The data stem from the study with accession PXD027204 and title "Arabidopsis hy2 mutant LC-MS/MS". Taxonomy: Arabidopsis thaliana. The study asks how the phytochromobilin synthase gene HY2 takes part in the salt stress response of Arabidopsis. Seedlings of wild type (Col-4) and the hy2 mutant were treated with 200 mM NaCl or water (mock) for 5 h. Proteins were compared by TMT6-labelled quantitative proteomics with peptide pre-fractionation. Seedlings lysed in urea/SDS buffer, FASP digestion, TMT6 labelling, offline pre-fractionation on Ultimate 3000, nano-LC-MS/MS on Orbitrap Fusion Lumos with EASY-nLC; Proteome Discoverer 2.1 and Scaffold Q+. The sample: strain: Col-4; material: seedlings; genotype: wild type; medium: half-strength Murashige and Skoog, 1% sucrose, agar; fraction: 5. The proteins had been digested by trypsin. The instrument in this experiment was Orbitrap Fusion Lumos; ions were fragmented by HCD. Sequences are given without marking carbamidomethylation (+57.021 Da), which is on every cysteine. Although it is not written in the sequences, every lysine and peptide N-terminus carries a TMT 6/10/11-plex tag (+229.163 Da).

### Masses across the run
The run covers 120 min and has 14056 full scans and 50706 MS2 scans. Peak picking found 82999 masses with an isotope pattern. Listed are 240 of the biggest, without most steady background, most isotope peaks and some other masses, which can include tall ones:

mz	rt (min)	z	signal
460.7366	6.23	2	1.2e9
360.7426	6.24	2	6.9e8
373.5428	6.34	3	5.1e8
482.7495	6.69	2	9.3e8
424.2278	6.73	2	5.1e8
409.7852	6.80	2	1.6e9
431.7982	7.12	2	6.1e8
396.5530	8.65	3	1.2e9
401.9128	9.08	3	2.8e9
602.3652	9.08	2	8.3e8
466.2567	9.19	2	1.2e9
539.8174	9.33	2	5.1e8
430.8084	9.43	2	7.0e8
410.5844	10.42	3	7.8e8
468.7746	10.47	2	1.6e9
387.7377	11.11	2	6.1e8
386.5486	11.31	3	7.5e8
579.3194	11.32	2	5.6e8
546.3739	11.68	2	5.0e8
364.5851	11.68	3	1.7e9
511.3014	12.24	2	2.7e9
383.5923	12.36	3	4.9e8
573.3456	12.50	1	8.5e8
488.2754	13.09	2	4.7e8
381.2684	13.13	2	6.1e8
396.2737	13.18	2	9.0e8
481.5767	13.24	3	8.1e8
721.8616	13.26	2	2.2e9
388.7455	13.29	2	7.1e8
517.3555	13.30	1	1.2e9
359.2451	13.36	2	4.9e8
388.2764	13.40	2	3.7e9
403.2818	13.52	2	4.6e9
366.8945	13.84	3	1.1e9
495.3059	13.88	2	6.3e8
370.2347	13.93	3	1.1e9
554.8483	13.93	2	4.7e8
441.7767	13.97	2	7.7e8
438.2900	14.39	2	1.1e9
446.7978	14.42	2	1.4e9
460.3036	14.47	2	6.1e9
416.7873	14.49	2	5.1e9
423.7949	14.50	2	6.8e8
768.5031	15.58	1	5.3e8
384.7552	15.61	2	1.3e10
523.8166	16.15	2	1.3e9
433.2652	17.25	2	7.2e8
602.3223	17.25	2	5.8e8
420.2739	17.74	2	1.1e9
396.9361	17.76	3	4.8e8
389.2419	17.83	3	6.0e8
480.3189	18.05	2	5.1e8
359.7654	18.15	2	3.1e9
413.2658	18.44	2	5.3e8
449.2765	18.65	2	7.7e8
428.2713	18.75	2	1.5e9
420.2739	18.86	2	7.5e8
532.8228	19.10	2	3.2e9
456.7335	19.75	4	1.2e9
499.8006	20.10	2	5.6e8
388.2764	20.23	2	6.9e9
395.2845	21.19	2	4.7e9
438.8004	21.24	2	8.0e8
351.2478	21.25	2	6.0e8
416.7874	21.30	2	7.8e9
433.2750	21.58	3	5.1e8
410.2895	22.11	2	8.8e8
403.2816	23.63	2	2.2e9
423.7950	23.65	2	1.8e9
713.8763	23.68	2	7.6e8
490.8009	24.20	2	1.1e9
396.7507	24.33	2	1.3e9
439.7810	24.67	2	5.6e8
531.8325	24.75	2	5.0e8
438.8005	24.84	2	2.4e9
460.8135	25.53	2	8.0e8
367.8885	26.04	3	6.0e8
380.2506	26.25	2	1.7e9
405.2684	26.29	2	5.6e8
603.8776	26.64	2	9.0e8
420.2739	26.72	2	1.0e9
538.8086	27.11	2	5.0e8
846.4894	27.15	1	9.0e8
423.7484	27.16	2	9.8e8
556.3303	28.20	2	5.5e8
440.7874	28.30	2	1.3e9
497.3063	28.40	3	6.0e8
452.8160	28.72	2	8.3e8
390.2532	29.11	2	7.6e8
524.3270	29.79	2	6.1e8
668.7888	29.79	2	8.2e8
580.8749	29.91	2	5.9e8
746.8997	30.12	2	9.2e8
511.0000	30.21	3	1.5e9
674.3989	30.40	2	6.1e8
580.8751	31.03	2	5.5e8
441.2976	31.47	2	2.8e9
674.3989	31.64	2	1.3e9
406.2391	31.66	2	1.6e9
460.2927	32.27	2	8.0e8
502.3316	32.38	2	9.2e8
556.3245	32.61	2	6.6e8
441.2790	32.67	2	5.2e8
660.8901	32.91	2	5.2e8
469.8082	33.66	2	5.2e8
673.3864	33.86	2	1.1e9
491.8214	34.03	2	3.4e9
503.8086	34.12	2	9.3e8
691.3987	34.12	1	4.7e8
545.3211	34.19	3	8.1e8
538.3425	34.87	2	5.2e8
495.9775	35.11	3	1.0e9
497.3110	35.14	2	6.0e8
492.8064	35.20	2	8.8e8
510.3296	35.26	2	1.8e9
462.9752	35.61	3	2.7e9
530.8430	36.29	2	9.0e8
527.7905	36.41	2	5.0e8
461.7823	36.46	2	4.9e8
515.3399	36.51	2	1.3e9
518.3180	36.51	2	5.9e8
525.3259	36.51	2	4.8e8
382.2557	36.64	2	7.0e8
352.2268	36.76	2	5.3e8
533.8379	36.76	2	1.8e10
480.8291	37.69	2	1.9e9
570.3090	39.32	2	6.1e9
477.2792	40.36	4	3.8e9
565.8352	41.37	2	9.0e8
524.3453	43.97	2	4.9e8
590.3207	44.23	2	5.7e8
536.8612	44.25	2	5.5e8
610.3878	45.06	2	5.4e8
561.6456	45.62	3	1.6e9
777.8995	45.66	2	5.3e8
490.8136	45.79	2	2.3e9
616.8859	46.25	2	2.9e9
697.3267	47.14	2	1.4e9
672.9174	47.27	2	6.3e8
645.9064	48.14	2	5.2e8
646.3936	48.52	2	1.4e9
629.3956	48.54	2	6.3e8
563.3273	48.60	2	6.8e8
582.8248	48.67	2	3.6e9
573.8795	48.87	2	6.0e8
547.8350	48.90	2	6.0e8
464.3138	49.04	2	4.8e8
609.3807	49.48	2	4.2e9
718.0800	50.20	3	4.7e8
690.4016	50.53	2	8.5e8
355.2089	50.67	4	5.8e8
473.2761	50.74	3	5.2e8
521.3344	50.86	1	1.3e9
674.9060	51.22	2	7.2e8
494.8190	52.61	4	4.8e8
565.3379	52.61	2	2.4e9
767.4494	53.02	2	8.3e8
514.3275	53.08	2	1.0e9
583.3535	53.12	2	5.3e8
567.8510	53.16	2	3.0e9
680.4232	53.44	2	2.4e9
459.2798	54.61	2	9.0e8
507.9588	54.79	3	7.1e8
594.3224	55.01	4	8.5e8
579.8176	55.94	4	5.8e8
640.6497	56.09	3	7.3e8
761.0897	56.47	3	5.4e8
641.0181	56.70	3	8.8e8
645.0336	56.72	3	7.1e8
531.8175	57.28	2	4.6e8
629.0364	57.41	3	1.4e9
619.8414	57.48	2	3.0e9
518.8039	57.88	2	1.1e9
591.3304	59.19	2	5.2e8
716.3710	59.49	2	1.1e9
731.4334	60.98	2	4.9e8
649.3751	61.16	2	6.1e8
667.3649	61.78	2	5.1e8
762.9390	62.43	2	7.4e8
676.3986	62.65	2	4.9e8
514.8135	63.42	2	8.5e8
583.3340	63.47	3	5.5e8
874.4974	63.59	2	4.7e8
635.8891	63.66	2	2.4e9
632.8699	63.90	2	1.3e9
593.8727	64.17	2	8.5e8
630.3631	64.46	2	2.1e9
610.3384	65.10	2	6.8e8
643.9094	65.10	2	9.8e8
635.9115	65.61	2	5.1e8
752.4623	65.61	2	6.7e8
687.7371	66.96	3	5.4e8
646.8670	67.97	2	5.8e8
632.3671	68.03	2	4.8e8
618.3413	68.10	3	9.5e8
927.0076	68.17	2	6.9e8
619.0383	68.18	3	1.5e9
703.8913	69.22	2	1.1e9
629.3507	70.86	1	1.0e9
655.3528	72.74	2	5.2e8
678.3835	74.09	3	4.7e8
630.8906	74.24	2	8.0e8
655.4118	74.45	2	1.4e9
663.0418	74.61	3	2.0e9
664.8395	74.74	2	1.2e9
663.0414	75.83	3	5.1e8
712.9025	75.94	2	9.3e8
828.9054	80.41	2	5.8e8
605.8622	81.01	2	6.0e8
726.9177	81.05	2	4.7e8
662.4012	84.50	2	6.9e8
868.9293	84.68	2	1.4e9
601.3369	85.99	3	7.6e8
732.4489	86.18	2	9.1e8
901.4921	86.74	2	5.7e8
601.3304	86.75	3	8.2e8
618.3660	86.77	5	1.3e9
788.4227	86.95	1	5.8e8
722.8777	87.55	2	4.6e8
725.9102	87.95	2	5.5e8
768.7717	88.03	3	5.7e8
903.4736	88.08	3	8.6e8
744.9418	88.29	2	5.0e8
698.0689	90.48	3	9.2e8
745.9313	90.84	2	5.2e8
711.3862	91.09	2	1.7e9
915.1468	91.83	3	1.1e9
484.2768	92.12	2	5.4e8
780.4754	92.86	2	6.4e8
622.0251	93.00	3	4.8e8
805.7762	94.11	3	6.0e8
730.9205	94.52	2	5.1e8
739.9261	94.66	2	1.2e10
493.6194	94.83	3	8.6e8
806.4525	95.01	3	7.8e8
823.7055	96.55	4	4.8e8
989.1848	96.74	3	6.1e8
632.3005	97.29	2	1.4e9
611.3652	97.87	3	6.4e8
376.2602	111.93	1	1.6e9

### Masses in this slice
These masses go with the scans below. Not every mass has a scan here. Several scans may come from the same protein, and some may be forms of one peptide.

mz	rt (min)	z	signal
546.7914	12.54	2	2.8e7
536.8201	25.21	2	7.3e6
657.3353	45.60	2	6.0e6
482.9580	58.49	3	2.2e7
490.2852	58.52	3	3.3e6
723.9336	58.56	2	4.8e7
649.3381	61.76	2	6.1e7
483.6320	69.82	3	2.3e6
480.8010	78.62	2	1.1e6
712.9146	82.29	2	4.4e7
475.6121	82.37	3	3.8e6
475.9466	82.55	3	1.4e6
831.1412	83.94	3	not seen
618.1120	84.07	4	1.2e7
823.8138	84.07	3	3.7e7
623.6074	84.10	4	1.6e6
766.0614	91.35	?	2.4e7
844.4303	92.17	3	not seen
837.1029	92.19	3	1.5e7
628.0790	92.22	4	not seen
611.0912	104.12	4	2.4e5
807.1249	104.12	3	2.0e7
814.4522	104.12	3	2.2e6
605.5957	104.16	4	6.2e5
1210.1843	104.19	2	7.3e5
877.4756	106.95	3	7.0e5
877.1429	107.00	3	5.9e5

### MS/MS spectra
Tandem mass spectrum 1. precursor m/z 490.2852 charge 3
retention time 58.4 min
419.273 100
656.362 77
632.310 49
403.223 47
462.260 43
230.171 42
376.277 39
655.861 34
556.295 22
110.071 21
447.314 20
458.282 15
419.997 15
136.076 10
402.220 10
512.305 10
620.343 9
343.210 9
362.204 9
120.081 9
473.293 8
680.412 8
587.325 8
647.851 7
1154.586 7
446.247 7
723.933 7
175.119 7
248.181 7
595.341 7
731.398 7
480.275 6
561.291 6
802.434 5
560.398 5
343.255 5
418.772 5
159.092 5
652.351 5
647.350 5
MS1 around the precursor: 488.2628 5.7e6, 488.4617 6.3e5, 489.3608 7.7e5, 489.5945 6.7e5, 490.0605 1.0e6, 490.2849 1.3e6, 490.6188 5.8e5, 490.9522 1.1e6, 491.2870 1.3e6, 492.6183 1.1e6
Sequences that fit: no reliable match

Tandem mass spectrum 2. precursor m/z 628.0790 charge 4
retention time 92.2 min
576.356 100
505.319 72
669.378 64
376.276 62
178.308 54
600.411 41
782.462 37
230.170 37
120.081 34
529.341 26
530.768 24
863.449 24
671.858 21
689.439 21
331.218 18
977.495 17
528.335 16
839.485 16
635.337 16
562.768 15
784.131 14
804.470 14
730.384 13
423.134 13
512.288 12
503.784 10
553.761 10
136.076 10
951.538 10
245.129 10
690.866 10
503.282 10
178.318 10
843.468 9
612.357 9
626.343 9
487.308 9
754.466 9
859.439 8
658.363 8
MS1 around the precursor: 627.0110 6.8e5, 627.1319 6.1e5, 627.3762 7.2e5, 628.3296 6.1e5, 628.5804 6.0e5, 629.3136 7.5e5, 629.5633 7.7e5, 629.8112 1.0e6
Sequences that fit:
- TPPSGIGTTLDECFDIAEK (99%)
Ion assignments:
m/z 376.276: y1
m/z 505.319: y2
m/z 576.356: y3
m/z 689.439: y4
m/z 804.470: y5
m/z 951.538: y6
m/z 331.218: b1
m/z 612.357: b4
m/z 669.378: b5
m/z 782.462: b6
m/z 839.485: b7
m/z 487.308: y2-H2O
m/z 754.466: a6
m/z 423.134: internal-CFD
m/z 120.081: imm. F
m/z 230.170: cleaved tag

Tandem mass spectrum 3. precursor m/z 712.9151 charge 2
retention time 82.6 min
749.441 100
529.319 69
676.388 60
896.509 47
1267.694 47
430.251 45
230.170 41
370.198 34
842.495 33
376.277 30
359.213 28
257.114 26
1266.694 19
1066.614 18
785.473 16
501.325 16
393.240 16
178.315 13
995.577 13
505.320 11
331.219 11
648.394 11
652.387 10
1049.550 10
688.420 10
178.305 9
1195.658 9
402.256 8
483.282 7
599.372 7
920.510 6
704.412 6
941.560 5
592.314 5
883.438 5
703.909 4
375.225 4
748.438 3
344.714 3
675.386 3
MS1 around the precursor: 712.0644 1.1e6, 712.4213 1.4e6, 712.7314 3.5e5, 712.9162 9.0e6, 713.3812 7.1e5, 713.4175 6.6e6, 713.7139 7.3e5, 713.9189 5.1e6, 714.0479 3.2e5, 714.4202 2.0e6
Sequences that fit:
- EAVFPFEK (99%)
Ion assignments:
m/z 376.277: y1
m/z 505.320: y2
m/z 652.387: y3
m/z 749.441: y4
m/z 375.225: y4^2
m/z 896.509: y5
m/z 995.577: y6
m/z 1066.614: y7
m/z 359.213: b1
m/z 430.251: b2
m/z 529.319: b3
m/z 676.388: b4
m/z 920.510: b6
m/z 1049.550: b7
m/z 331.219: a1
m/z 402.256: a2
m/z 501.325: a3
m/z 648.394: a4
m/z 703.909: p-H2O^2
m/z 230.170: cleaved tag
m/z 704.412: p-H2O^2 13C

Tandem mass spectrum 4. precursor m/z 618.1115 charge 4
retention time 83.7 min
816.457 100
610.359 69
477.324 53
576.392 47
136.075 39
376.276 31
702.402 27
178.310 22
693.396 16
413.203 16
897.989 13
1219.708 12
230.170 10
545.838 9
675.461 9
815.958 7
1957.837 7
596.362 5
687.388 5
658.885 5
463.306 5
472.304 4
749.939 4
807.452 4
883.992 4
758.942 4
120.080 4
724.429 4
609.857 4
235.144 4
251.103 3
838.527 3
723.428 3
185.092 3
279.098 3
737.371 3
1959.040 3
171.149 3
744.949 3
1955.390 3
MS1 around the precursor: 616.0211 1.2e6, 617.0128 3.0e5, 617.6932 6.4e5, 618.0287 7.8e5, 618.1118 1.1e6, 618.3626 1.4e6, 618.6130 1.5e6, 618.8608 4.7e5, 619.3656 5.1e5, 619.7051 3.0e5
Sequences that fit:
- KTPASFEPSIDYVVTK (99%)
Ion assignments:
m/z 376.276: y1
m/z 477.324: y2
m/z 576.392: y3
m/z 675.461: y4
m/z 838.527: y5
m/z 472.304: b5^2
m/z 545.838: b6^2
m/z 1219.708: b7
m/z 610.359: b7^2
m/z 658.885: b8^2
m/z 702.402: b9^2
m/z 758.942: b10^2
m/z 816.457: b11^2
m/z 897.989: b12^2
m/z 693.396: b9-H2O^2
m/z 749.939: b10-H2O^2
m/z 807.452: b11-H2O^2
m/z 185.092: internal-PS
m/z 251.103: internal-DY-CO
m/z 279.098: internal-DY
m/z 413.203: internal-PSID
m/z 120.080: imm. F
m/z 136.075: imm. Y
m/z 230.170: cleaved tag

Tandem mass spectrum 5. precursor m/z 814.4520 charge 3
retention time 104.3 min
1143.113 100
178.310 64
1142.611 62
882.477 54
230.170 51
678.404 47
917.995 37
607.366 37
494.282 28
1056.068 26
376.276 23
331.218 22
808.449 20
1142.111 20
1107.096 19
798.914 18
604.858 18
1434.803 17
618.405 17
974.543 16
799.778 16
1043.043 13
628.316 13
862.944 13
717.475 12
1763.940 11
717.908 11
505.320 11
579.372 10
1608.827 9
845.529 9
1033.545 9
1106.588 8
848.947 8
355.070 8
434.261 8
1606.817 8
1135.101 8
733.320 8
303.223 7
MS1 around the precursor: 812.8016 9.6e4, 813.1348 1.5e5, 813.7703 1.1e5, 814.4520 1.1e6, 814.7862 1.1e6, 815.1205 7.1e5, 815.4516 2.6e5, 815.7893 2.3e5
Sequences that fit:
- TYIAPMTPELVEQVIEK and a sodium ion in place of a proton (+21.982 Da), position not fixed by the fragments (90%)
Ion assignments:
m/z 376.276: y1
m/z 505.320: y2
m/z 618.405: y3
m/z 717.475: y4
m/z 845.529: y5
m/z 1434.803: y10
m/z 717.908: y10^2
m/z 1763.940: y13
m/z 882.477: y13^2
m/z 917.995: y14^2
m/z 974.543: y15^2
m/z 1056.068: y16^2
m/z 331.218: b1
m/z 494.282: b2
m/z 607.366: b3
m/z 678.404: b4
m/z 303.223: a1
m/z 579.372: a3
m/z 808.449: p-H2O^3
m/z 230.170: cleaved tag

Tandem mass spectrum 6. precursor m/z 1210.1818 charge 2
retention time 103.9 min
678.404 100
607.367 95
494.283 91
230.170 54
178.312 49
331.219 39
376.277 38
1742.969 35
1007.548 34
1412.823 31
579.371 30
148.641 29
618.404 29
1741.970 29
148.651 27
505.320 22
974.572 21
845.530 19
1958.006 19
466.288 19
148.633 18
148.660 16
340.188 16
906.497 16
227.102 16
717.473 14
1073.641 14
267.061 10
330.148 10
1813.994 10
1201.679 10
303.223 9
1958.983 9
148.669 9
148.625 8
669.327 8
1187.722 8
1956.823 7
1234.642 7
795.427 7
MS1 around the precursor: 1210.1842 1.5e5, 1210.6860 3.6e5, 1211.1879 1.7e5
Compared with scan 5, this peptide measures about 21.99 Da lighter. The peaks in common include that scan's b2, b3, b4, y1, y2, y3, y4 and y5. Shifted by that mass: scan 5's y10 to 1412.823, y13 to 1741.970.
Sequences that fit:
- TYIAPMTPELVEQVIEK (99%)
Ion assignments:
m/z 376.277: y1
m/z 505.320: y2
m/z 618.404: y3
m/z 717.473: y4
m/z 845.530: y5
m/z 974.572: y6
m/z 1073.641: y7
m/z 1412.823: y10
m/z 1741.970: y13
m/z 331.219: b1
m/z 494.283: b2
m/z 607.367: b3
m/z 678.404: b4
m/z 906.497: b6
m/z 1007.548: b7
m/z 303.223: a1
m/z 466.288: a2
m/z 579.371: a3
m/z 1201.679: p-NH3^2
m/z 227.102: internal-PE
m/z 330.148: internal-PMT
m/z 340.188: internal-PEL
m/z 669.327: internal-PMTPEL
m/z 230.170: cleaved tag
m/z 1742.969: y13 13C

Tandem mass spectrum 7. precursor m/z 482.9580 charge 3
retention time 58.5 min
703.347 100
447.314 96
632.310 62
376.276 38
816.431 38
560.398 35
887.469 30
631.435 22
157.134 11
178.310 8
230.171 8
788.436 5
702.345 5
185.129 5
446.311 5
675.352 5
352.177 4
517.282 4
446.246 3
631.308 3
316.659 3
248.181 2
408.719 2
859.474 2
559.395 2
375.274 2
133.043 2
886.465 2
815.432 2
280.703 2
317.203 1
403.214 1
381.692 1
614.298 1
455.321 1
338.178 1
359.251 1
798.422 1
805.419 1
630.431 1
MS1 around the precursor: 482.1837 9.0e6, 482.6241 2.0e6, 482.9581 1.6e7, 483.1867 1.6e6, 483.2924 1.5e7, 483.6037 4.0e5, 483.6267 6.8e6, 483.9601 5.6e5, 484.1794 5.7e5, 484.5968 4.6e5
Sequences that fit:
- SEADALAIAK (99%)
Ion assignments:
m/z 376.276: y1
m/z 447.314: y2
m/z 560.398: y3
m/z 280.703: y3^2
m/z 631.435: y4
m/z 317.203: b1
m/z 446.246: b2
m/z 517.282: b3
m/z 632.310: b4
m/z 703.347: b5
m/z 816.431: b6
m/z 887.469: b7
m/z 359.251: y1-NH3
m/z 614.298: b4-H2O
m/z 798.422: b6-H2O
m/z 675.352: a5
m/z 788.436: a6
m/z 859.474: a7
m/z 157.134: internal-AL-CO
m/z 185.129: internal-AL
m/z 230.171: cleaved tag

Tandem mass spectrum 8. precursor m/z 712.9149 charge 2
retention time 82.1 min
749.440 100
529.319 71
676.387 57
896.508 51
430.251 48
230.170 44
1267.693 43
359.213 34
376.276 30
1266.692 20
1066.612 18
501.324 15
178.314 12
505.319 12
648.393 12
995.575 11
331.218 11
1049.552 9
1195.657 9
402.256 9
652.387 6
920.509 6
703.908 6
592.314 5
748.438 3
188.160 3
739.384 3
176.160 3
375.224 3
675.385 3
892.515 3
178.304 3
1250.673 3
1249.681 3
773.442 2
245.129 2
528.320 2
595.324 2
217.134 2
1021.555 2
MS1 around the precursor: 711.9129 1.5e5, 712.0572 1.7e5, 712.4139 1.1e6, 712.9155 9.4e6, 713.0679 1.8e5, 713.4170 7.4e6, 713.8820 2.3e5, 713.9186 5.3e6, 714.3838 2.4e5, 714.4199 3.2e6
The same precursor as scan 3. Shared peaks include scan 3's y1, y2, y3, y4, y4^2, y5, y6 and y7.
Sequences that fit:
- EAVFPFEK (99%)
Ion assignments:
m/z 376.276: y1
m/z 505.319: y2
m/z 652.387: y3
m/z 749.440: y4
m/z 375.224: y4^2
m/z 896.508: y5
m/z 995.575: y6
m/z 1066.612: y7
m/z 359.213: b1
m/z 430.251: b2
m/z 529.319: b3
m/z 676.387: b4
m/z 773.442: b5
m/z 920.509: b6
m/z 1049.552: b7
m/z 331.218: a1
m/z 402.256: a2
m/z 501.324: a3
m/z 648.393: a4
m/z 892.515: a6
m/z 1021.555: a7
m/z 703.908: p-H2O^2
m/z 217.134: internal-FP-CO
m/z 245.129: internal-FP
m/z 230.170: cleaved tag

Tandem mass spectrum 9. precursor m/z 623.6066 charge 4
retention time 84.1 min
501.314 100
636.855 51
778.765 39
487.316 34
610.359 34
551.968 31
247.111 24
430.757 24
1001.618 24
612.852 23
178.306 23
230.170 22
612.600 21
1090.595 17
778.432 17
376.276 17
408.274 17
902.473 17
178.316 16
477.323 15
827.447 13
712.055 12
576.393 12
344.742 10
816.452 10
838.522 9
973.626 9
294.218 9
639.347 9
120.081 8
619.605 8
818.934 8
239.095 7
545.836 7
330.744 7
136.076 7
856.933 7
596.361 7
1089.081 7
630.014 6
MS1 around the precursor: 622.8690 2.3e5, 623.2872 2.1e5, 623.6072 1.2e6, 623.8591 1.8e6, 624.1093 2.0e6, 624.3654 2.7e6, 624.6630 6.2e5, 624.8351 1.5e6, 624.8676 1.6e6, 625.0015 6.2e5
Against scan 4, the neutral mass is about 21.98 Da heavier. Shared peaks include that scan's b6^2, b7^2, y1, y2, y3 and y5. Moved by the same mass, divided by the ion's charge: that scan's b11^2 to 827.447.
Sequences that fit:
- KTPASFEPSIDYVVTK and a sodium ion in place of a proton (+21.982 Da), position not fixed by the fragments (90%)
Ion assignments:
m/z 376.276: y1
m/z 477.323: y2
m/z 576.393: y3
m/z 838.522: y5
m/z 636.855: y9^2
m/z 902.473: y14^2
m/z 294.218: b1^2
m/z 344.742: b2^2
m/z 545.836: b6^2
m/z 610.359: b7^2
m/z 827.447: b11^2
m/z 818.934: b11-NH3^2
m/z 120.081: imm. F
m/z 136.076: imm. Y
m/z 230.170: cleaved tag

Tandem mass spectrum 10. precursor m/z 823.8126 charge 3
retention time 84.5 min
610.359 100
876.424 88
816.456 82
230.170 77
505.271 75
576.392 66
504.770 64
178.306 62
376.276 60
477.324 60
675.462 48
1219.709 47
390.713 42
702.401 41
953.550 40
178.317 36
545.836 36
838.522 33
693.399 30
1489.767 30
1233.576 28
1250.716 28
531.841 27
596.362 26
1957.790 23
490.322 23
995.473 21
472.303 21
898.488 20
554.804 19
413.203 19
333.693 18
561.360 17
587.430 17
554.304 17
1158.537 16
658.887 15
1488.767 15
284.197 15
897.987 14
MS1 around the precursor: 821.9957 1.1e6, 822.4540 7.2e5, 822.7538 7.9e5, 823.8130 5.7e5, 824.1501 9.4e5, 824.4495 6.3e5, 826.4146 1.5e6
The same neutral mass as scan 4, at another charge. Recurring here: that scan's b9^2, b11^2, b12^2, y1, y2, y3, y4 and y5.
Sequences that fit:
- KTPASFEPSIDYVVTK (99%)
Ion assignments:
m/z 376.276: y1
m/z 477.324: y2
m/z 576.392: y3
m/z 675.462: y4
m/z 838.522: y5
m/z 953.550: y6
m/z 1250.716: y9
m/z 587.430: b1
m/z 472.303: b5^2
m/z 545.836: b6^2
m/z 1219.709: b7
m/z 610.359: b7^2
m/z 658.887: b8^2
m/z 702.401: b9^2
m/z 816.456: b11^2
m/z 897.987: b12^2
m/z 693.399: b9-H2O^2
m/z 413.203: internal-PSID
m/z 230.170: cleaved tag
m/z 898.488: b12^2 13C

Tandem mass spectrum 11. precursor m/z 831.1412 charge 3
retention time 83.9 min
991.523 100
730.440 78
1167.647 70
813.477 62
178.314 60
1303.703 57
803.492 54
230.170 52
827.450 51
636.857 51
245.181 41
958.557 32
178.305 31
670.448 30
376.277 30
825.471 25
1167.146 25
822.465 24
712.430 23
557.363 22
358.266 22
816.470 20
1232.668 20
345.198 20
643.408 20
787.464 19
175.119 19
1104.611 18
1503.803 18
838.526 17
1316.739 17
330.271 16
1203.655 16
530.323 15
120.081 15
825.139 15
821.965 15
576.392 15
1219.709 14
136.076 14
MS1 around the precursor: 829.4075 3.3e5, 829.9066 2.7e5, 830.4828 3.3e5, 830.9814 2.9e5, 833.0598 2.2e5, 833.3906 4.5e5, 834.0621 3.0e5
Sequences that fit:
- KTPASFEPSIDYVVTK with a sodium ion in place of a proton (+21.982 Da) (unlocalised) (40%)
Ion assignments:
m/z 376.277: y1
m/z 576.392: y3
m/z 838.526: y5
m/z 636.857: y9^2
m/z 1219.709: b7
m/z 827.450: b11^2
m/z 358.266: y1-H2O
m/z 825.139: p-H2O^3
m/z 825.471: p-NH3^3
m/z 120.081: imm. F
m/z 136.076: imm. Y
m/z 230.170: cleaved tag

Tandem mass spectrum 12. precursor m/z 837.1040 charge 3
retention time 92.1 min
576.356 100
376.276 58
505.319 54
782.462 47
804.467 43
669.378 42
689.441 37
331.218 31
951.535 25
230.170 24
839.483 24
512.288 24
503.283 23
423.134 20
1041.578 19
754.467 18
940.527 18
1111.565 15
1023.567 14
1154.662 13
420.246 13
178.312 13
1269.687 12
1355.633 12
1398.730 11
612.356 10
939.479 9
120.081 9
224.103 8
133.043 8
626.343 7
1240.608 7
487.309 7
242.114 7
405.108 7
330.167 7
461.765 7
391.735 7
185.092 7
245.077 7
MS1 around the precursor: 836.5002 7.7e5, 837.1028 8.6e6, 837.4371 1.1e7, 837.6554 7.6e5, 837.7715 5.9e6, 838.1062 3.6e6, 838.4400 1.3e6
Same neutral mass as scan 2, in a different charge state and at about the same time. The peaks in common include scan 2's b6, b7, y1, y2, y3, y4, y5 and y6.
Sequences that fit:
- TPPSGIGTTLDECFDIAEK (99%)
Ion assignments:
m/z 376.276: y1
m/z 505.319: y2
m/z 576.356: y3
m/z 689.441: y4
m/z 804.467: y5
m/z 951.535: y6
m/z 1111.565: y7
m/z 1240.608: y8
m/z 1355.633: y9
m/z 331.218: b1
m/z 612.356: b4
m/z 669.378: b5
m/z 782.462: b6
m/z 839.483: b7
m/z 940.527: b8
m/z 1041.578: b9
m/z 1154.662: b10
m/z 1269.687: b11
m/z 1398.730: b12
m/z 487.309: y2-H2O
m/z 1023.567: b9-H2O
m/z 754.467: a6
m/z 185.092: internal-PS
m/z 224.103: internal-PSG-H2O
m/z 242.114: internal-PSG
m/z 245.077: internal-DE
m/z 330.167: internal-TLD
m/z 405.108: internal-DEC
m/z 423.134: internal-CFD
m/z 120.081: imm. F
m/z 133.043: imm. C(cam)
m/z 230.170: cleaved tag

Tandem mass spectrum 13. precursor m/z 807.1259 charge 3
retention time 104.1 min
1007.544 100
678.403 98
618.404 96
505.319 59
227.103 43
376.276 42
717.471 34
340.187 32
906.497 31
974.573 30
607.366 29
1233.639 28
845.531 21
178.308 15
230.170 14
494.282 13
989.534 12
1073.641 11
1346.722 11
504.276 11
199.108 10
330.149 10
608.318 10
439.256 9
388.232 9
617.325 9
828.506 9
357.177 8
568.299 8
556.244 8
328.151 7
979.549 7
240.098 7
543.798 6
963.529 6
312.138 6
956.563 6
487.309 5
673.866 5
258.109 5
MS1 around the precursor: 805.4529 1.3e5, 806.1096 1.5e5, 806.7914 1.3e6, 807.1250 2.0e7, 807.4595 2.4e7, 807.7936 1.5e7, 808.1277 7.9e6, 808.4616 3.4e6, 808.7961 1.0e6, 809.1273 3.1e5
Same neutral mass as scan 6, at another charge and at about the same time. Shared peaks include scan 6's b7, y1, y2, y3, y4, y5, y6 and y7.
Sequences that fit:
- TYIAPMTPELVEQVIEK (99%)
Ion assignments:
m/z 376.276: y1
m/z 505.319: y2
m/z 618.404: y3
m/z 717.471: y4
m/z 845.531: y5
m/z 974.573: y6
m/z 1073.641: y7
m/z 494.282: b2
m/z 607.366: b3
m/z 678.403: b4
m/z 906.497: b6
m/z 1007.544: b7
m/z 1233.639: b9
m/z 1346.722: b10
m/z 487.309: y2-H2O
m/z 828.506: y5-NH3
m/z 956.563: y6-H2O
m/z 989.534: b7-H2O
m/z 979.549: a7
m/z 199.108: internal-TP
m/z 227.103: internal-PE
m/z 240.098: internal-EQ-H2O
m/z 258.109: internal-EQ
m/z 312.138: internal-PMT-H2O
m/z 328.151: internal-TPE
m/z 330.149: internal-PMT
m/z 340.187: internal-PEL
m/z 357.177: internal-VEQ
m/z 439.256: internal-PELV
m/z 556.244: internal-PMTPE
m/z 568.299: internal-PELVE
m/z 230.170: cleaved tag

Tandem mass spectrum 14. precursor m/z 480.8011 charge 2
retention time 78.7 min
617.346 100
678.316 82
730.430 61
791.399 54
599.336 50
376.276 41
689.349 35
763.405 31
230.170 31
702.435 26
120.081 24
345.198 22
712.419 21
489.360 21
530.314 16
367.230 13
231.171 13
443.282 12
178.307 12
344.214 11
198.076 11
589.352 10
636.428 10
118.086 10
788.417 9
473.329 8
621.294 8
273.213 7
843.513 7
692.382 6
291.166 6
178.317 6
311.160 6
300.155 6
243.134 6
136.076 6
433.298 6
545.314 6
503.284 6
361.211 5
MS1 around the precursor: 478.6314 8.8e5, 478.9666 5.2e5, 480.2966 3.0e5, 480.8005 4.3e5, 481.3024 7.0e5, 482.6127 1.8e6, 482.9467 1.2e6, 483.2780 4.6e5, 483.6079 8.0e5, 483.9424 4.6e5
Sequences that fit:
- NVSSLLV (98%)
Ion assignments:
m/z 118.086: y1
m/z 231.171: y2
m/z 344.214: b1
m/z 443.282: b2
m/z 530.314: b3
m/z 617.346: b4
m/z 730.430: b5
m/z 843.513: b6
m/z 599.336: b4-H2O
m/z 712.419: b5-H2O
m/z 589.352: a4
m/z 702.435: a5
m/z 230.170: cleaved tag

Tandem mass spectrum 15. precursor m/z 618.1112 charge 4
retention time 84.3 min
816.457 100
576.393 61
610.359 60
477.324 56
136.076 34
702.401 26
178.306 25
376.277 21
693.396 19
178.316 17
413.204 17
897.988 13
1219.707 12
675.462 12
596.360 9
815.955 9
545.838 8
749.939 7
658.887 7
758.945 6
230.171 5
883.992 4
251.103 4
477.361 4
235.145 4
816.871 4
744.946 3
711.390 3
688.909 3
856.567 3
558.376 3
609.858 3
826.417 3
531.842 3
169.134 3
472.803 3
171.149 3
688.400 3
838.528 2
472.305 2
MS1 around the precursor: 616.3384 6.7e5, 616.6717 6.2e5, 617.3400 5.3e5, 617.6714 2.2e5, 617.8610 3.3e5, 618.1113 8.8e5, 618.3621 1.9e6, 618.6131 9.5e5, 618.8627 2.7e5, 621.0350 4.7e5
The same neutral mass as scan 10, in a different charge state and at about the same time. Recurring here: that scan's b9^2, b11^2, b12^2, y1, y2, y3, y4 and y5.
Sequences that fit:
- KTPASFEPSIDYVVTK (99%)
Ion assignments:
m/z 376.277: y1
m/z 477.324: y2
m/z 576.393: y3
m/z 675.462: y4
m/z 838.528: y5
m/z 856.567: b4
m/z 472.305: b5^2
m/z 545.838: b6^2
m/z 1219.707: b7
m/z 610.359: b7^2
m/z 658.887: b8^2
m/z 702.401: b9^2
m/z 758.945: b10^2
m/z 816.457: b11^2
m/z 897.988: b12^2
m/z 693.396: b9-H2O^2
m/z 749.939: b10-H2O^2
m/z 413.204: internal-PSID
m/z 136.076: imm. Y
m/z 230.171: cleaved tag
m/z 472.803: b5^2 13C

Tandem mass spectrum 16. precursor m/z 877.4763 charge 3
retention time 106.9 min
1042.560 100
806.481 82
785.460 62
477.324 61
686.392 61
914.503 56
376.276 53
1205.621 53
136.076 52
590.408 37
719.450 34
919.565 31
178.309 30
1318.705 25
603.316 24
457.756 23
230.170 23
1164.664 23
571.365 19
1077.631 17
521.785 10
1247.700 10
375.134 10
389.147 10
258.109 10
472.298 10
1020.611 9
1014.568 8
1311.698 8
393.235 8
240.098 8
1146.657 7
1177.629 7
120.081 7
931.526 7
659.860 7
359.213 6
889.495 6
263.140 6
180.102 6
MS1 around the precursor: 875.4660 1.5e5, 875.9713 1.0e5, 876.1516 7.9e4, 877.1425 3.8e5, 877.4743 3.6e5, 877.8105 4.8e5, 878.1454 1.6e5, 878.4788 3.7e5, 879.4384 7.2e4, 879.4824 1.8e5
Sequences that fit:
- ELVDVEQYLM(ox)SGTLSEITK isolated at M+1 (99%)
Ion assignments:
m/z 376.276: y1
m/z 477.324: y2
m/z 590.408: y3
m/z 719.450: y4
m/z 806.481: y5
m/z 919.565: y6
m/z 1020.611: y7
m/z 1077.631: y8
m/z 1164.664: y9
m/z 1311.698: y10
m/z 359.213: b1
m/z 472.298: b2
m/z 571.365: b3
m/z 686.392: b4
m/z 785.460: b5
m/z 914.503: b6
m/z 1042.560: b7
m/z 1205.621: b8
m/z 1318.705: b9
m/z 1146.657: y9-H2O
m/z 1247.700: y10-CH4SO
m/z 1014.568: a7
m/z 1177.629: a8
m/z 240.098: internal-EQ-H2O
m/z 258.109: internal-EQ
m/z 136.076: imm. Y
m/z 230.170: cleaved tag

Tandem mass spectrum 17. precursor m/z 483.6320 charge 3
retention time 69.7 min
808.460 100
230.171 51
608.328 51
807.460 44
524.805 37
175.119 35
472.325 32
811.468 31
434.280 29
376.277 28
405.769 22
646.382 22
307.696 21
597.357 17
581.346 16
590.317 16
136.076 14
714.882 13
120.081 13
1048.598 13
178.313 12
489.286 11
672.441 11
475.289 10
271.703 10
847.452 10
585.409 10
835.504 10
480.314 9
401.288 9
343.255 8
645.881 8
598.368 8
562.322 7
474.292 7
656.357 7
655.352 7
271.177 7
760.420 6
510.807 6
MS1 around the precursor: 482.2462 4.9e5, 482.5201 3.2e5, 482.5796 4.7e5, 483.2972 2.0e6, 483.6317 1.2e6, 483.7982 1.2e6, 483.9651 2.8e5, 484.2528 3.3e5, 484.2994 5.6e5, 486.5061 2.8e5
Sequences that fit:
- LRDYSIAIIR (99%)
Ion assignments:
m/z 175.119: y1
m/z 401.288: y3
m/z 472.325: y4
m/z 585.409: y5
m/z 672.441: y6
m/z 835.504: y7
m/z 343.255: b1
m/z 307.696: b3^2
m/z 489.286: b6^2
m/z 1048.598: b7
m/z 524.805: b7^2
m/z 581.346: b8^2
m/z 271.177: y2-NH3
m/z 597.357: b3-NH3
m/z 760.420: b4-NH3
m/z 847.452: b5-NH3
m/z 136.076: imm. Y
m/z 230.171: cleaved tag

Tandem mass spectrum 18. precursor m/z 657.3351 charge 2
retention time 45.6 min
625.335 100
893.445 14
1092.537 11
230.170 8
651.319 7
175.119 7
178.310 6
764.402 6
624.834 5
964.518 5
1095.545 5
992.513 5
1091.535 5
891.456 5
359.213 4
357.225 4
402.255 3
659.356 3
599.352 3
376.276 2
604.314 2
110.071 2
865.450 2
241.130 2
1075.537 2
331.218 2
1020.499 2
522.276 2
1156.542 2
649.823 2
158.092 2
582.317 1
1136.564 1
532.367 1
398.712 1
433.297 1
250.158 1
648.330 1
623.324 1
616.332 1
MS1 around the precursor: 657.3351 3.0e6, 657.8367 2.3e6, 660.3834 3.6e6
Sequences that fit:
- EYELEVM(ox)R (99%)
Ion assignments:
m/z 175.119: y1
m/z 359.213: b1
m/z 522.276: b2
m/z 651.319: b3
m/z 764.402: b4
m/z 893.445: b5
m/z 992.513: b6
m/z 158.092: y1-NH3
m/z 357.225: y3-CH4SO
m/z 599.352: y5-CH4SO
m/z 891.456: y7-CH4SO
m/z 331.218: a1
m/z 623.324: a3
m/z 865.450: a5
m/z 964.518: a6
m/z 625.335: p-CH4SO^2
m/z 648.330: p-H2O^2
m/z 230.170: cleaved tag

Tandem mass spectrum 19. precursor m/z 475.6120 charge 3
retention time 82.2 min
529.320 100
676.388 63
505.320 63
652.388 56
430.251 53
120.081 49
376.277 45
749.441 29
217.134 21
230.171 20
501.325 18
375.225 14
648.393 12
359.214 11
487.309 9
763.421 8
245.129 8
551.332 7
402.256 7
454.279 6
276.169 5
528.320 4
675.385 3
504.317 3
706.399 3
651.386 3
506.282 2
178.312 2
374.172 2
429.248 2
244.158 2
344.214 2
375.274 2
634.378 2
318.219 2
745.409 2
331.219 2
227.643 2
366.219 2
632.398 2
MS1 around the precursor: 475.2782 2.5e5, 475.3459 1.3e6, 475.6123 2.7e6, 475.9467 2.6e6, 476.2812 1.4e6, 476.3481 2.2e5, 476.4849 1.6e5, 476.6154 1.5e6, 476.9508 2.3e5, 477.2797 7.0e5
The same neutral mass as scan 8, in a different charge state and at about the same time. Recurring here: scan 8's b2, b3, b4, y1, y2, y3, y4 and y4^2.
Sequences that fit:
- EAVFPFEK (99%)
Ion assignments:
m/z 376.277: y1
m/z 505.320: y2
m/z 652.388: y3
m/z 749.441: y4
m/z 375.225: y4^2
m/z 359.214: b1
m/z 430.251: b2
m/z 529.320: b3
m/z 676.388: b4
m/z 487.309: y2-H2O
m/z 244.158: y2-H2O^2
m/z 634.378: y3-H2O
m/z 366.219: y4-H2O^2
m/z 331.219: a1
m/z 402.256: a2
m/z 501.325: a3
m/z 648.393: a4
m/z 217.134: internal-FP-CO
m/z 245.129: internal-FP
m/z 374.172: internal-PFE
m/z 120.081: imm. F
m/z 230.171: cleaved tag

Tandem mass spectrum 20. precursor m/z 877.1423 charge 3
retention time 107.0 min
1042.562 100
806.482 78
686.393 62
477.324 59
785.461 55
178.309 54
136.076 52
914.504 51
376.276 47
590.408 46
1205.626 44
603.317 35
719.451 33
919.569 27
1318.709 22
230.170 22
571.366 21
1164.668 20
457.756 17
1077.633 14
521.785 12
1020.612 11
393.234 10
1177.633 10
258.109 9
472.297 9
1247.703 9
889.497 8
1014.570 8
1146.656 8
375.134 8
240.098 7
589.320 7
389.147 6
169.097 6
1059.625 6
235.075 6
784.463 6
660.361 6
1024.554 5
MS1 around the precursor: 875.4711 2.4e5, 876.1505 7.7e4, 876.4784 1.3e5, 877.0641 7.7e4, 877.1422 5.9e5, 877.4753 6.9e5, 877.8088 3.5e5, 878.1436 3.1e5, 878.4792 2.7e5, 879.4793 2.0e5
Sequences that fit:
- ELVDVEQYLM(ox)SGTLSEITK (99%)
Ion assignments:
m/z 376.276: y1
m/z 477.324: y2
m/z 590.408: y3
m/z 719.451: y4
m/z 806.482: y5
m/z 919.569: y6
m/z 1020.612: y7
m/z 1077.633: y8
m/z 1164.668: y9
m/z 472.297: b2
m/z 571.366: b3
m/z 686.393: b4
m/z 785.461: b5
m/z 914.504: b6
m/z 1042.562: b7
m/z 1205.626: b8
m/z 1318.709: b9
m/z 1059.625: y8-H2O
m/z 1146.656: y9-H2O
m/z 1247.703: y10-CH4SO
m/z 1024.554: b7-H2O
m/z 1014.570: a7
m/z 1177.633: a8
m/z 235.075: internal-M(ox)S
m/z 240.098: internal-EQ-H2O
m/z 258.109: internal-EQ
m/z 136.076: imm. Y
m/z 230.170: cleaved tag

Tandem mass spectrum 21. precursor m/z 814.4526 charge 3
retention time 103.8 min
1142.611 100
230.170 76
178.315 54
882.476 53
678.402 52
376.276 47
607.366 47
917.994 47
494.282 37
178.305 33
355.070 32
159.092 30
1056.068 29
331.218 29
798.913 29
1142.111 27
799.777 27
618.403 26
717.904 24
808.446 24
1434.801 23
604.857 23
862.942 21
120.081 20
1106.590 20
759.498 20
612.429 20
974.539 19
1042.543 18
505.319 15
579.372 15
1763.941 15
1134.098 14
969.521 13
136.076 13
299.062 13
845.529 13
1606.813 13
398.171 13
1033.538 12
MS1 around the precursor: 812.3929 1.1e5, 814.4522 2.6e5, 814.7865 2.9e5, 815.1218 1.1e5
The same precursor as scan 5. A modification may sit on another residue here, which would move the fragments between the two sites. Shared peaks include scan 5's y5, y10, y10^2, y13, y13^2, y14^2, y15^2 and y16^2.
Sequences that fit:
- TYIAPMTPELVEQVIEK, carrying a sodium ion in place of a proton (+21.982 Da) at an undetermined site (90%)
Ion assignments:
m/z 376.276: y1
m/z 505.319: y2
m/z 618.403: y3
m/z 845.529: y5
m/z 604.857: y8^2
m/z 1434.801: y10
m/z 717.904: y10^2
m/z 1763.941: y13
m/z 882.476: y13^2
m/z 917.994: y14^2
m/z 974.539: y15^2
m/z 1056.068: y16^2
m/z 331.218: b1
m/z 494.282: b2
m/z 607.366: b3
m/z 678.402: b4
m/z 579.372: a3
m/z 808.446: p-H2O^3
m/z 136.076: imm. Y
m/z 230.170: cleaved tag

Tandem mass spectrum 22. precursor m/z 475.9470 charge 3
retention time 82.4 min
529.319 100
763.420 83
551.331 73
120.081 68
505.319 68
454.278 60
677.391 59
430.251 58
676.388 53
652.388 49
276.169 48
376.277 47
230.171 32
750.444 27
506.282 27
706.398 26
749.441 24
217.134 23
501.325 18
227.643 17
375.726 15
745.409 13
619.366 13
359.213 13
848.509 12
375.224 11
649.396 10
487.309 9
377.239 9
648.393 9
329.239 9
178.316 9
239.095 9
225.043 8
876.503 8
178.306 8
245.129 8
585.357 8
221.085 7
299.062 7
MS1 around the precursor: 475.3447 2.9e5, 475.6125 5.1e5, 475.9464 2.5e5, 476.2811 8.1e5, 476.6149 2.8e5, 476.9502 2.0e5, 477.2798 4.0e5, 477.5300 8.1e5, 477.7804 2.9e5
Sequences that fit:
- EAVFPFEK isolated at M+1 (99%)
Ion assignments:
m/z 376.277: y1
m/z 505.319: y2
m/z 652.388: y3
m/z 749.441: y4
m/z 375.224: y4^2
m/z 359.213: b1
m/z 430.251: b2
m/z 529.319: b3
m/z 676.388: b4
m/z 487.309: y2-H2O
m/z 501.325: a3
m/z 648.393: a4
m/z 217.134: internal-FP-CO
m/z 245.129: internal-FP
m/z 120.081: imm. F
m/z 230.171: cleaved tag
m/z 375.726: y4^2 13C
m/z 649.396: a4 13C
m/z 677.391: b4 13C
m/z 750.444: y4 13C

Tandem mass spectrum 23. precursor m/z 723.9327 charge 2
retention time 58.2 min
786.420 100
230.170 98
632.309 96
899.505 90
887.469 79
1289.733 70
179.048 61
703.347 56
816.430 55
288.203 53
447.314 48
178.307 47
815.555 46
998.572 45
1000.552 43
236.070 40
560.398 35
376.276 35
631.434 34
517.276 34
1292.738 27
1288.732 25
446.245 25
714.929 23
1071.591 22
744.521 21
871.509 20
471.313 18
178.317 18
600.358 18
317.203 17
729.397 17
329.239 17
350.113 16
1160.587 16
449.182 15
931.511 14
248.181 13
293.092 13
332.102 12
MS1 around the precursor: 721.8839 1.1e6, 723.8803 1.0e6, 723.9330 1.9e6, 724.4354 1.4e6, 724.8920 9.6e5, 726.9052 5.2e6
The same neutral mass as scan 7, at another charge and at about the same time. Shared peaks include that scan's b4, b5, b6, b7, y1, y2, y3 and y4.
Sequences that fit:
- SEADALAIAK (99%)
Ion assignments:
m/z 376.276: y1
m/z 447.314: y2
m/z 560.398: y3
m/z 631.434: y4
m/z 744.521: y5
m/z 815.555: y6
m/z 317.203: b1
m/z 446.245: b2
m/z 632.309: b4
m/z 703.347: b5
m/z 816.430: b6
m/z 887.469: b7
m/z 1000.552: b8
m/z 1071.591: b9
m/z 714.929: p-H2O^2
m/z 230.170: cleaved tag

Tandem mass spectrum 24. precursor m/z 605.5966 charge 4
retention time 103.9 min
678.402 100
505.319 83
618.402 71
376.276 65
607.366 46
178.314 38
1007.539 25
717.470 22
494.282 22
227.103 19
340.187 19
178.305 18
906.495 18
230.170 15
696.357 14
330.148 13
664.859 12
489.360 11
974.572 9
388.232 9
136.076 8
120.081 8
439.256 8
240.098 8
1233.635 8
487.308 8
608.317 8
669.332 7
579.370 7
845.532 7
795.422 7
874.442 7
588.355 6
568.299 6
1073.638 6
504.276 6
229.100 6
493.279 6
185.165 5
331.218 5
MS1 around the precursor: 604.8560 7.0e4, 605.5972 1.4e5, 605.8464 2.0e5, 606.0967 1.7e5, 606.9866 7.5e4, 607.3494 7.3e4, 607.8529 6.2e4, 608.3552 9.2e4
The same neutral mass as scan 13, at another charge and at about the same time. Recurring here: that scan's b9, y1, y2, y3, y4, y5, y6 and y7.
Sequences that fit:
- TYIAPMTPELVEQVIEK (99%)
Ion assignments:
m/z 376.276: y1
m/z 505.319: y2
m/z 618.402: y3
m/z 717.470: y4
m/z 845.532: y5
m/z 974.572: y6
m/z 1073.638: y7
m/z 331.218: b1
m/z 494.282: b2
m/z 607.366: b3
m/z 678.402: b4
m/z 906.495: b6
m/z 1007.539: b7
m/z 1233.635: b9
m/z 487.308: y2-H2O
m/z 579.370: a3
m/z 227.103: internal-PE
m/z 229.100: internal-PM
m/z 330.148: internal-PMT
m/z 340.187: internal-PEL
m/z 439.256: internal-PELV
m/z 568.299: internal-PELVE
m/z 669.332: internal-PMTPEL
m/z 696.357: internal-PELVEQ
m/z 136.076: imm. Y
m/z 230.170: cleaved tag

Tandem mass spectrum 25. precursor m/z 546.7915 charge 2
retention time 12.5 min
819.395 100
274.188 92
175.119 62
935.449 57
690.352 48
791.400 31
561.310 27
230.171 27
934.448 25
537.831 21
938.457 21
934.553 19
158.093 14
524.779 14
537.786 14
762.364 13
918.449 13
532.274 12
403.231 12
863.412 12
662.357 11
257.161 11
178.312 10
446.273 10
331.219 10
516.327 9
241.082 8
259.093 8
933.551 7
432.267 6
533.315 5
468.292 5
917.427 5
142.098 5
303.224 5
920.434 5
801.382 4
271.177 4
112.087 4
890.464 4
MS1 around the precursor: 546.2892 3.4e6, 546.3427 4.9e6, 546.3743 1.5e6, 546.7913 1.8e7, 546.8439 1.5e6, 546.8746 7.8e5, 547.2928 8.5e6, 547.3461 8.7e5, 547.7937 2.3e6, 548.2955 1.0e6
Sequences that fit:
- TTEEEVR (99%)
Ion assignments:
m/z 175.119: y1
m/z 274.188: y2
m/z 403.231: y3
m/z 532.274: y4
m/z 762.364: y6
m/z 331.219: b1
m/z 432.267: b2
m/z 561.310: b3
m/z 690.352: b4
m/z 819.395: b5
m/z 158.093: y1-NH3
m/z 257.161: y2-NH3
m/z 801.382: b5-H2O
m/z 303.224: a1
m/z 533.315: a3
m/z 662.357: a4
m/z 791.400: a5
m/z 537.786: p-H2O^2
m/z 241.082: internal-EE-H2O
m/z 259.093: internal-EE
m/z 112.087: imm. R-NH3
m/z 230.171: cleaved tag

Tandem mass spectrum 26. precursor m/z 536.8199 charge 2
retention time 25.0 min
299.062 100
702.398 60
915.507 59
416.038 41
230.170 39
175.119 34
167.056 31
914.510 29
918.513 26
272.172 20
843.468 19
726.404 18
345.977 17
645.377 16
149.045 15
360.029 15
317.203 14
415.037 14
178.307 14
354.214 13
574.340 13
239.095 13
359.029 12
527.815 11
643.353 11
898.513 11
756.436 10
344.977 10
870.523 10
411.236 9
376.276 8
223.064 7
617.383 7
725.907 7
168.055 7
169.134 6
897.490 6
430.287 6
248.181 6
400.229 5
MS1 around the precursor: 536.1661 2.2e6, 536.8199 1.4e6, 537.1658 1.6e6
Sequences that fit:
- SLSGAGPVR (99%)
Ion assignments:
m/z 175.119: y1
m/z 643.353: y7
m/z 756.436: y8
m/z 317.203: b1
m/z 430.287: b2
m/z 574.340: b4
m/z 645.377: b5
m/z 702.398: b6
m/z 898.513: b8
m/z 354.214: y3-NH3
m/z 411.236: y4-NH3
m/z 617.383: a5
m/z 870.523: a8
m/z 527.815: p-H2O^2
m/z 230.170: cleaved tag

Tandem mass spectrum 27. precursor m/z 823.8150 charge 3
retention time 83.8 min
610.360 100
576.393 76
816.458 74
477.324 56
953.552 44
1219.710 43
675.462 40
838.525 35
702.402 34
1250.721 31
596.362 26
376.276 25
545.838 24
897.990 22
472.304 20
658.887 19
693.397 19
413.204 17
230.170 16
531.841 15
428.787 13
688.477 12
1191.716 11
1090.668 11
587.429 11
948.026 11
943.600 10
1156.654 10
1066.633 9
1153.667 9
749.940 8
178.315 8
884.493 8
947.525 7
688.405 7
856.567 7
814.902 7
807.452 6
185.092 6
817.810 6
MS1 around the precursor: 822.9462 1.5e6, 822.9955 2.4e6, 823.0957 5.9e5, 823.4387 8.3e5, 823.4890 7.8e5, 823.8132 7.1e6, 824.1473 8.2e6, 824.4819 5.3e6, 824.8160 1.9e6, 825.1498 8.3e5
The same neutral mass as scan 4, in a different charge state and at about the same time. Shared peaks include scan 4's b9^2, b11^2, b12^2, y1, y2, y3, y4 and y5.
Sequences that fit:
- KTPASFEPSIDYVVTK (99%)
Ion assignments:
m/z 376.276: y1
m/z 477.324: y2
m/z 576.393: y3
m/z 675.462: y4
m/z 838.525: y5
m/z 953.552: y6
m/z 1066.633: y7
m/z 1153.667: y8
m/z 1250.721: y9
m/z 587.429: b1
m/z 688.477: b2
m/z 856.567: b4
m/z 428.787: b4^2
m/z 943.600: b5
m/z 472.304: b5^2
m/z 1090.668: b6
m/z 545.838: b6^2
m/z 1219.710: b7
m/z 610.360: b7^2
m/z 658.887: b8^2
m/z 702.402: b9^2
m/z 816.458: b11^2
m/z 897.990: b12^2
m/z 947.525: b13^2
m/z 693.397: b9-H2O^2
m/z 749.940: b10-H2O^2
m/z 807.452: b11-H2O^2
m/z 1191.716: a7
m/z 817.810: p-H2O^3
m/z 185.092: internal-PS
m/z 413.204: internal-PSID
m/z 230.170: cleaved tag
m/z 948.026: b13^2 13C

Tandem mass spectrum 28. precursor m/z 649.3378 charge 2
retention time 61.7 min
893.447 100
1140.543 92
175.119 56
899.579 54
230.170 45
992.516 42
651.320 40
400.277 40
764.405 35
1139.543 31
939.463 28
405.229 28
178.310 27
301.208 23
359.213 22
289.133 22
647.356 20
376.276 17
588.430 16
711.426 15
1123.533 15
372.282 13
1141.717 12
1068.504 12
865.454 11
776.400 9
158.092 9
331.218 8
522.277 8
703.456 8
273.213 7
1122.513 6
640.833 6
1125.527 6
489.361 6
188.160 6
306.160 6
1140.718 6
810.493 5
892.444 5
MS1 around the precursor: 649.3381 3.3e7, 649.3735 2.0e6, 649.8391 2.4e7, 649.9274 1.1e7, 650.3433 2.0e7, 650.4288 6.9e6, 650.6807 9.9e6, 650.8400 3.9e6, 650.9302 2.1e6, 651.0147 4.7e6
Compared with scan 18, this peptide measures about 15.99 Da lighter. Shared peaks include scan 18's b1, b2, b3, b4, b5, b6 and y1.
Sequences that fit:
- EYELEVMR (99%)
Ion assignments:
m/z 175.119: y1
m/z 306.160: y2
m/z 405.229: y3
m/z 647.356: y5
m/z 776.400: y6
m/z 939.463: y7
m/z 359.213: b1
m/z 522.277: b2
m/z 651.320: b3
m/z 764.405: b4
m/z 893.447: b5
m/z 992.516: b6
m/z 158.092: y1-NH3
m/z 289.133: y2-NH3
m/z 331.218: a1
m/z 865.454: a5
m/z 230.170: cleaved tag
Another precursor seems to contribute: AVPVDVIK, 2+, precursor 649.93. Ions: y1 376.276, b2 400.277, y2 489.361, y3 588.430, y4 703.456, b5 711.426, b6 810.493, y6 899.579

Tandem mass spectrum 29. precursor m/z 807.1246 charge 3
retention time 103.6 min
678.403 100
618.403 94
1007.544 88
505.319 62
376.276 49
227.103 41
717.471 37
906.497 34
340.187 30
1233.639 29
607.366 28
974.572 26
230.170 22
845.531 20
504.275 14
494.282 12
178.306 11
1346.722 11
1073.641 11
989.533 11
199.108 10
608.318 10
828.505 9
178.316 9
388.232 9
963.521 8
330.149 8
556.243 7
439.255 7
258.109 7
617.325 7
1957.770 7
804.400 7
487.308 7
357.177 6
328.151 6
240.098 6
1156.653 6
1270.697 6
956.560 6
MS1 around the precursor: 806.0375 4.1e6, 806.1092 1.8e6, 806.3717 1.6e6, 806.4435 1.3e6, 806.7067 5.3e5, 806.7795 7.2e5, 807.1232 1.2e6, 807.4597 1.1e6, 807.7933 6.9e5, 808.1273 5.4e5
The same neutral mass as scan 6, at another charge and at about the same time. Shared peaks include that scan's b7, y1, y2, y3, y4, y5, y6 and y7.
Sequences that fit:
- TYIAPMTPELVEQVIEK (99%)
Ion assignments:
m/z 376.276: y1
m/z 505.319: y2
m/z 618.403: y3
m/z 717.471: y4
m/z 845.531: y5
m/z 974.572: y6
m/z 1073.641: y7
m/z 494.282: b2
m/z 607.366: b3
m/z 678.403: b4
m/z 906.497: b6
m/z 1007.544: b7
m/z 1233.639: b9
m/z 1346.722: b10
m/z 487.308: y2-H2O
m/z 828.505: y5-NH3
m/z 956.560: y6-H2O
m/z 989.533: b7-H2O
m/z 199.108: internal-TP
m/z 227.103: internal-PE
m/z 240.098: internal-EQ-H2O
m/z 258.109: internal-EQ
m/z 328.151: internal-TPE
m/z 330.149: internal-PMT
m/z 340.187: internal-PEL
m/z 357.177: internal-VEQ
m/z 439.255: internal-PELV
m/z 556.243: internal-PMTPE
m/z 230.170: cleaved tag

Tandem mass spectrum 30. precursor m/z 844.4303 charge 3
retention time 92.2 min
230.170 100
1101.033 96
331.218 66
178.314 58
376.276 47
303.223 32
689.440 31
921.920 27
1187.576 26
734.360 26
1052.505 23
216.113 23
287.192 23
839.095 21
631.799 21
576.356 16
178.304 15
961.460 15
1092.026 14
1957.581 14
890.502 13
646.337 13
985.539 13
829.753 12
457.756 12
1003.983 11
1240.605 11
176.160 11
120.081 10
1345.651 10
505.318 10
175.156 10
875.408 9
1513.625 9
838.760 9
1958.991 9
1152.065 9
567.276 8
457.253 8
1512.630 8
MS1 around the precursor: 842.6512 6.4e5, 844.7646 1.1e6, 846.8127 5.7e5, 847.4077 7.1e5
Against scan 12, the neutral mass is about 21.98 Da heavier. Recurring here: scan 12's b1, y1, y2, y3, y4 and y8.
Sequences that fit:
- TPPSGIGTTLDECFDIAEK, carrying a sodium ion in place of a proton (+21.982 Da) at an undetermined site (90%)
Ion assignments:
m/z 376.276: y1
m/z 505.318: y2
m/z 576.356: y3
m/z 689.440: y4
m/z 1240.605: y8
m/z 875.408: y13^2
m/z 1003.983: y16^2
m/z 1052.505: y17^2
m/z 1101.033: y18^2
m/z 734.360: y18^3
m/z 331.218: b1
m/z 1092.026: y18-H2O^2
m/z 303.223: a1
m/z 838.760: p-NH3^3
m/z 120.081: imm. F
m/z 230.170: cleaved tag
m/z 839.095: p-NH3^3 13C

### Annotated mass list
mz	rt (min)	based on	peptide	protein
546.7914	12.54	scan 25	TTEEEVR	CARB
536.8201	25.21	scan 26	SLSGAGPVR	CARB
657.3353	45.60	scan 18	EYELEVM(ox)R	CARB
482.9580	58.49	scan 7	SEADALAIAK	CARB
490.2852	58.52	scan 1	unknown	-
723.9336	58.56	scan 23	SEADALAIAK	CARB
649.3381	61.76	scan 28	EYELEVMR	CARB
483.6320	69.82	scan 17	LRDYSIAIIR	CARB
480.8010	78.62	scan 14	NVSSLLV	CARB
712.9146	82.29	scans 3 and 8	EAVFPFEK	CARB
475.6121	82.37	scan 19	EAVFPFEK	CARB
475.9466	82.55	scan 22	EAVFPFEK isolated at M+1	CARB
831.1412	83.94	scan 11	KTPASFEPSIDYVVTK, carrying a sodium ion in place of a proton (+21.982 Da) at an undetermined site (only a guess)	CARB, if the peptide is right
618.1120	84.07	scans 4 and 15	KTPASFEPSIDYVVTK	CARB
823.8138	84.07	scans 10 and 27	KTPASFEPSIDYVVTK	CARB
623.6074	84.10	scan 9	KTPASFEPSIDYVVTK with a sodium ion in place of a proton (+21.982 Da) (unlocalised)	CARB
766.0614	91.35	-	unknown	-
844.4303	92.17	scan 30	TPPSGIGTTLDECFDIAEK with a sodium ion in place of a proton (+21.982 Da); the site is not settled	CARB
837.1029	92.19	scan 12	TPPSGIGTTLDECFDIAEK	CARB
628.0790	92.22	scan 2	TPPSGIGTTLDECFDIAEK	CARB
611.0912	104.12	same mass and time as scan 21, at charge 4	TYIAPMTPELVEQVIEK plus a sodium ion in place of a proton (+21.982 Da), site not determined	CARB
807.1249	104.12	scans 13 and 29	TYIAPMTPELVEQVIEK	CARB
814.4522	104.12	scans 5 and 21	TYIAPMTPELVEQVIEK, carrying a sodium ion in place of a proton (+21.982 Da) at an undetermined site	CARB
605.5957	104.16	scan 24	TYIAPMTPELVEQVIEK	CARB
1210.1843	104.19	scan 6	TYIAPMTPELVEQVIEK	CARB
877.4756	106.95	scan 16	ELVDVEQYLM(ox)SGTLSEITK isolated at M+1	CARB
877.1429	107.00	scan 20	ELVDVEQYLM(ox)SGTLSEITK	CARB

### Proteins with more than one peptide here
- Scans 2, 3, 4, 5, 6, 7, 8, 9, 10, 12, 13, 14, 15, 16, 17, 18, 19, 20, 21, 22, 23, 24, 25, 26, 27, 28, 29 and 30: 11 peptides of Carbamoyl phosphate synthase arginine-specific large chain, chloroplastic (CARB, Q42601). These scans cover residues 155-171, 234-252, 307-314, 356-365, 434-449, 559-577, 599-605, 755-763, 800-809, 997-1004 and 1181-1187 of its 1187 residues. Scan 11 may belong here too.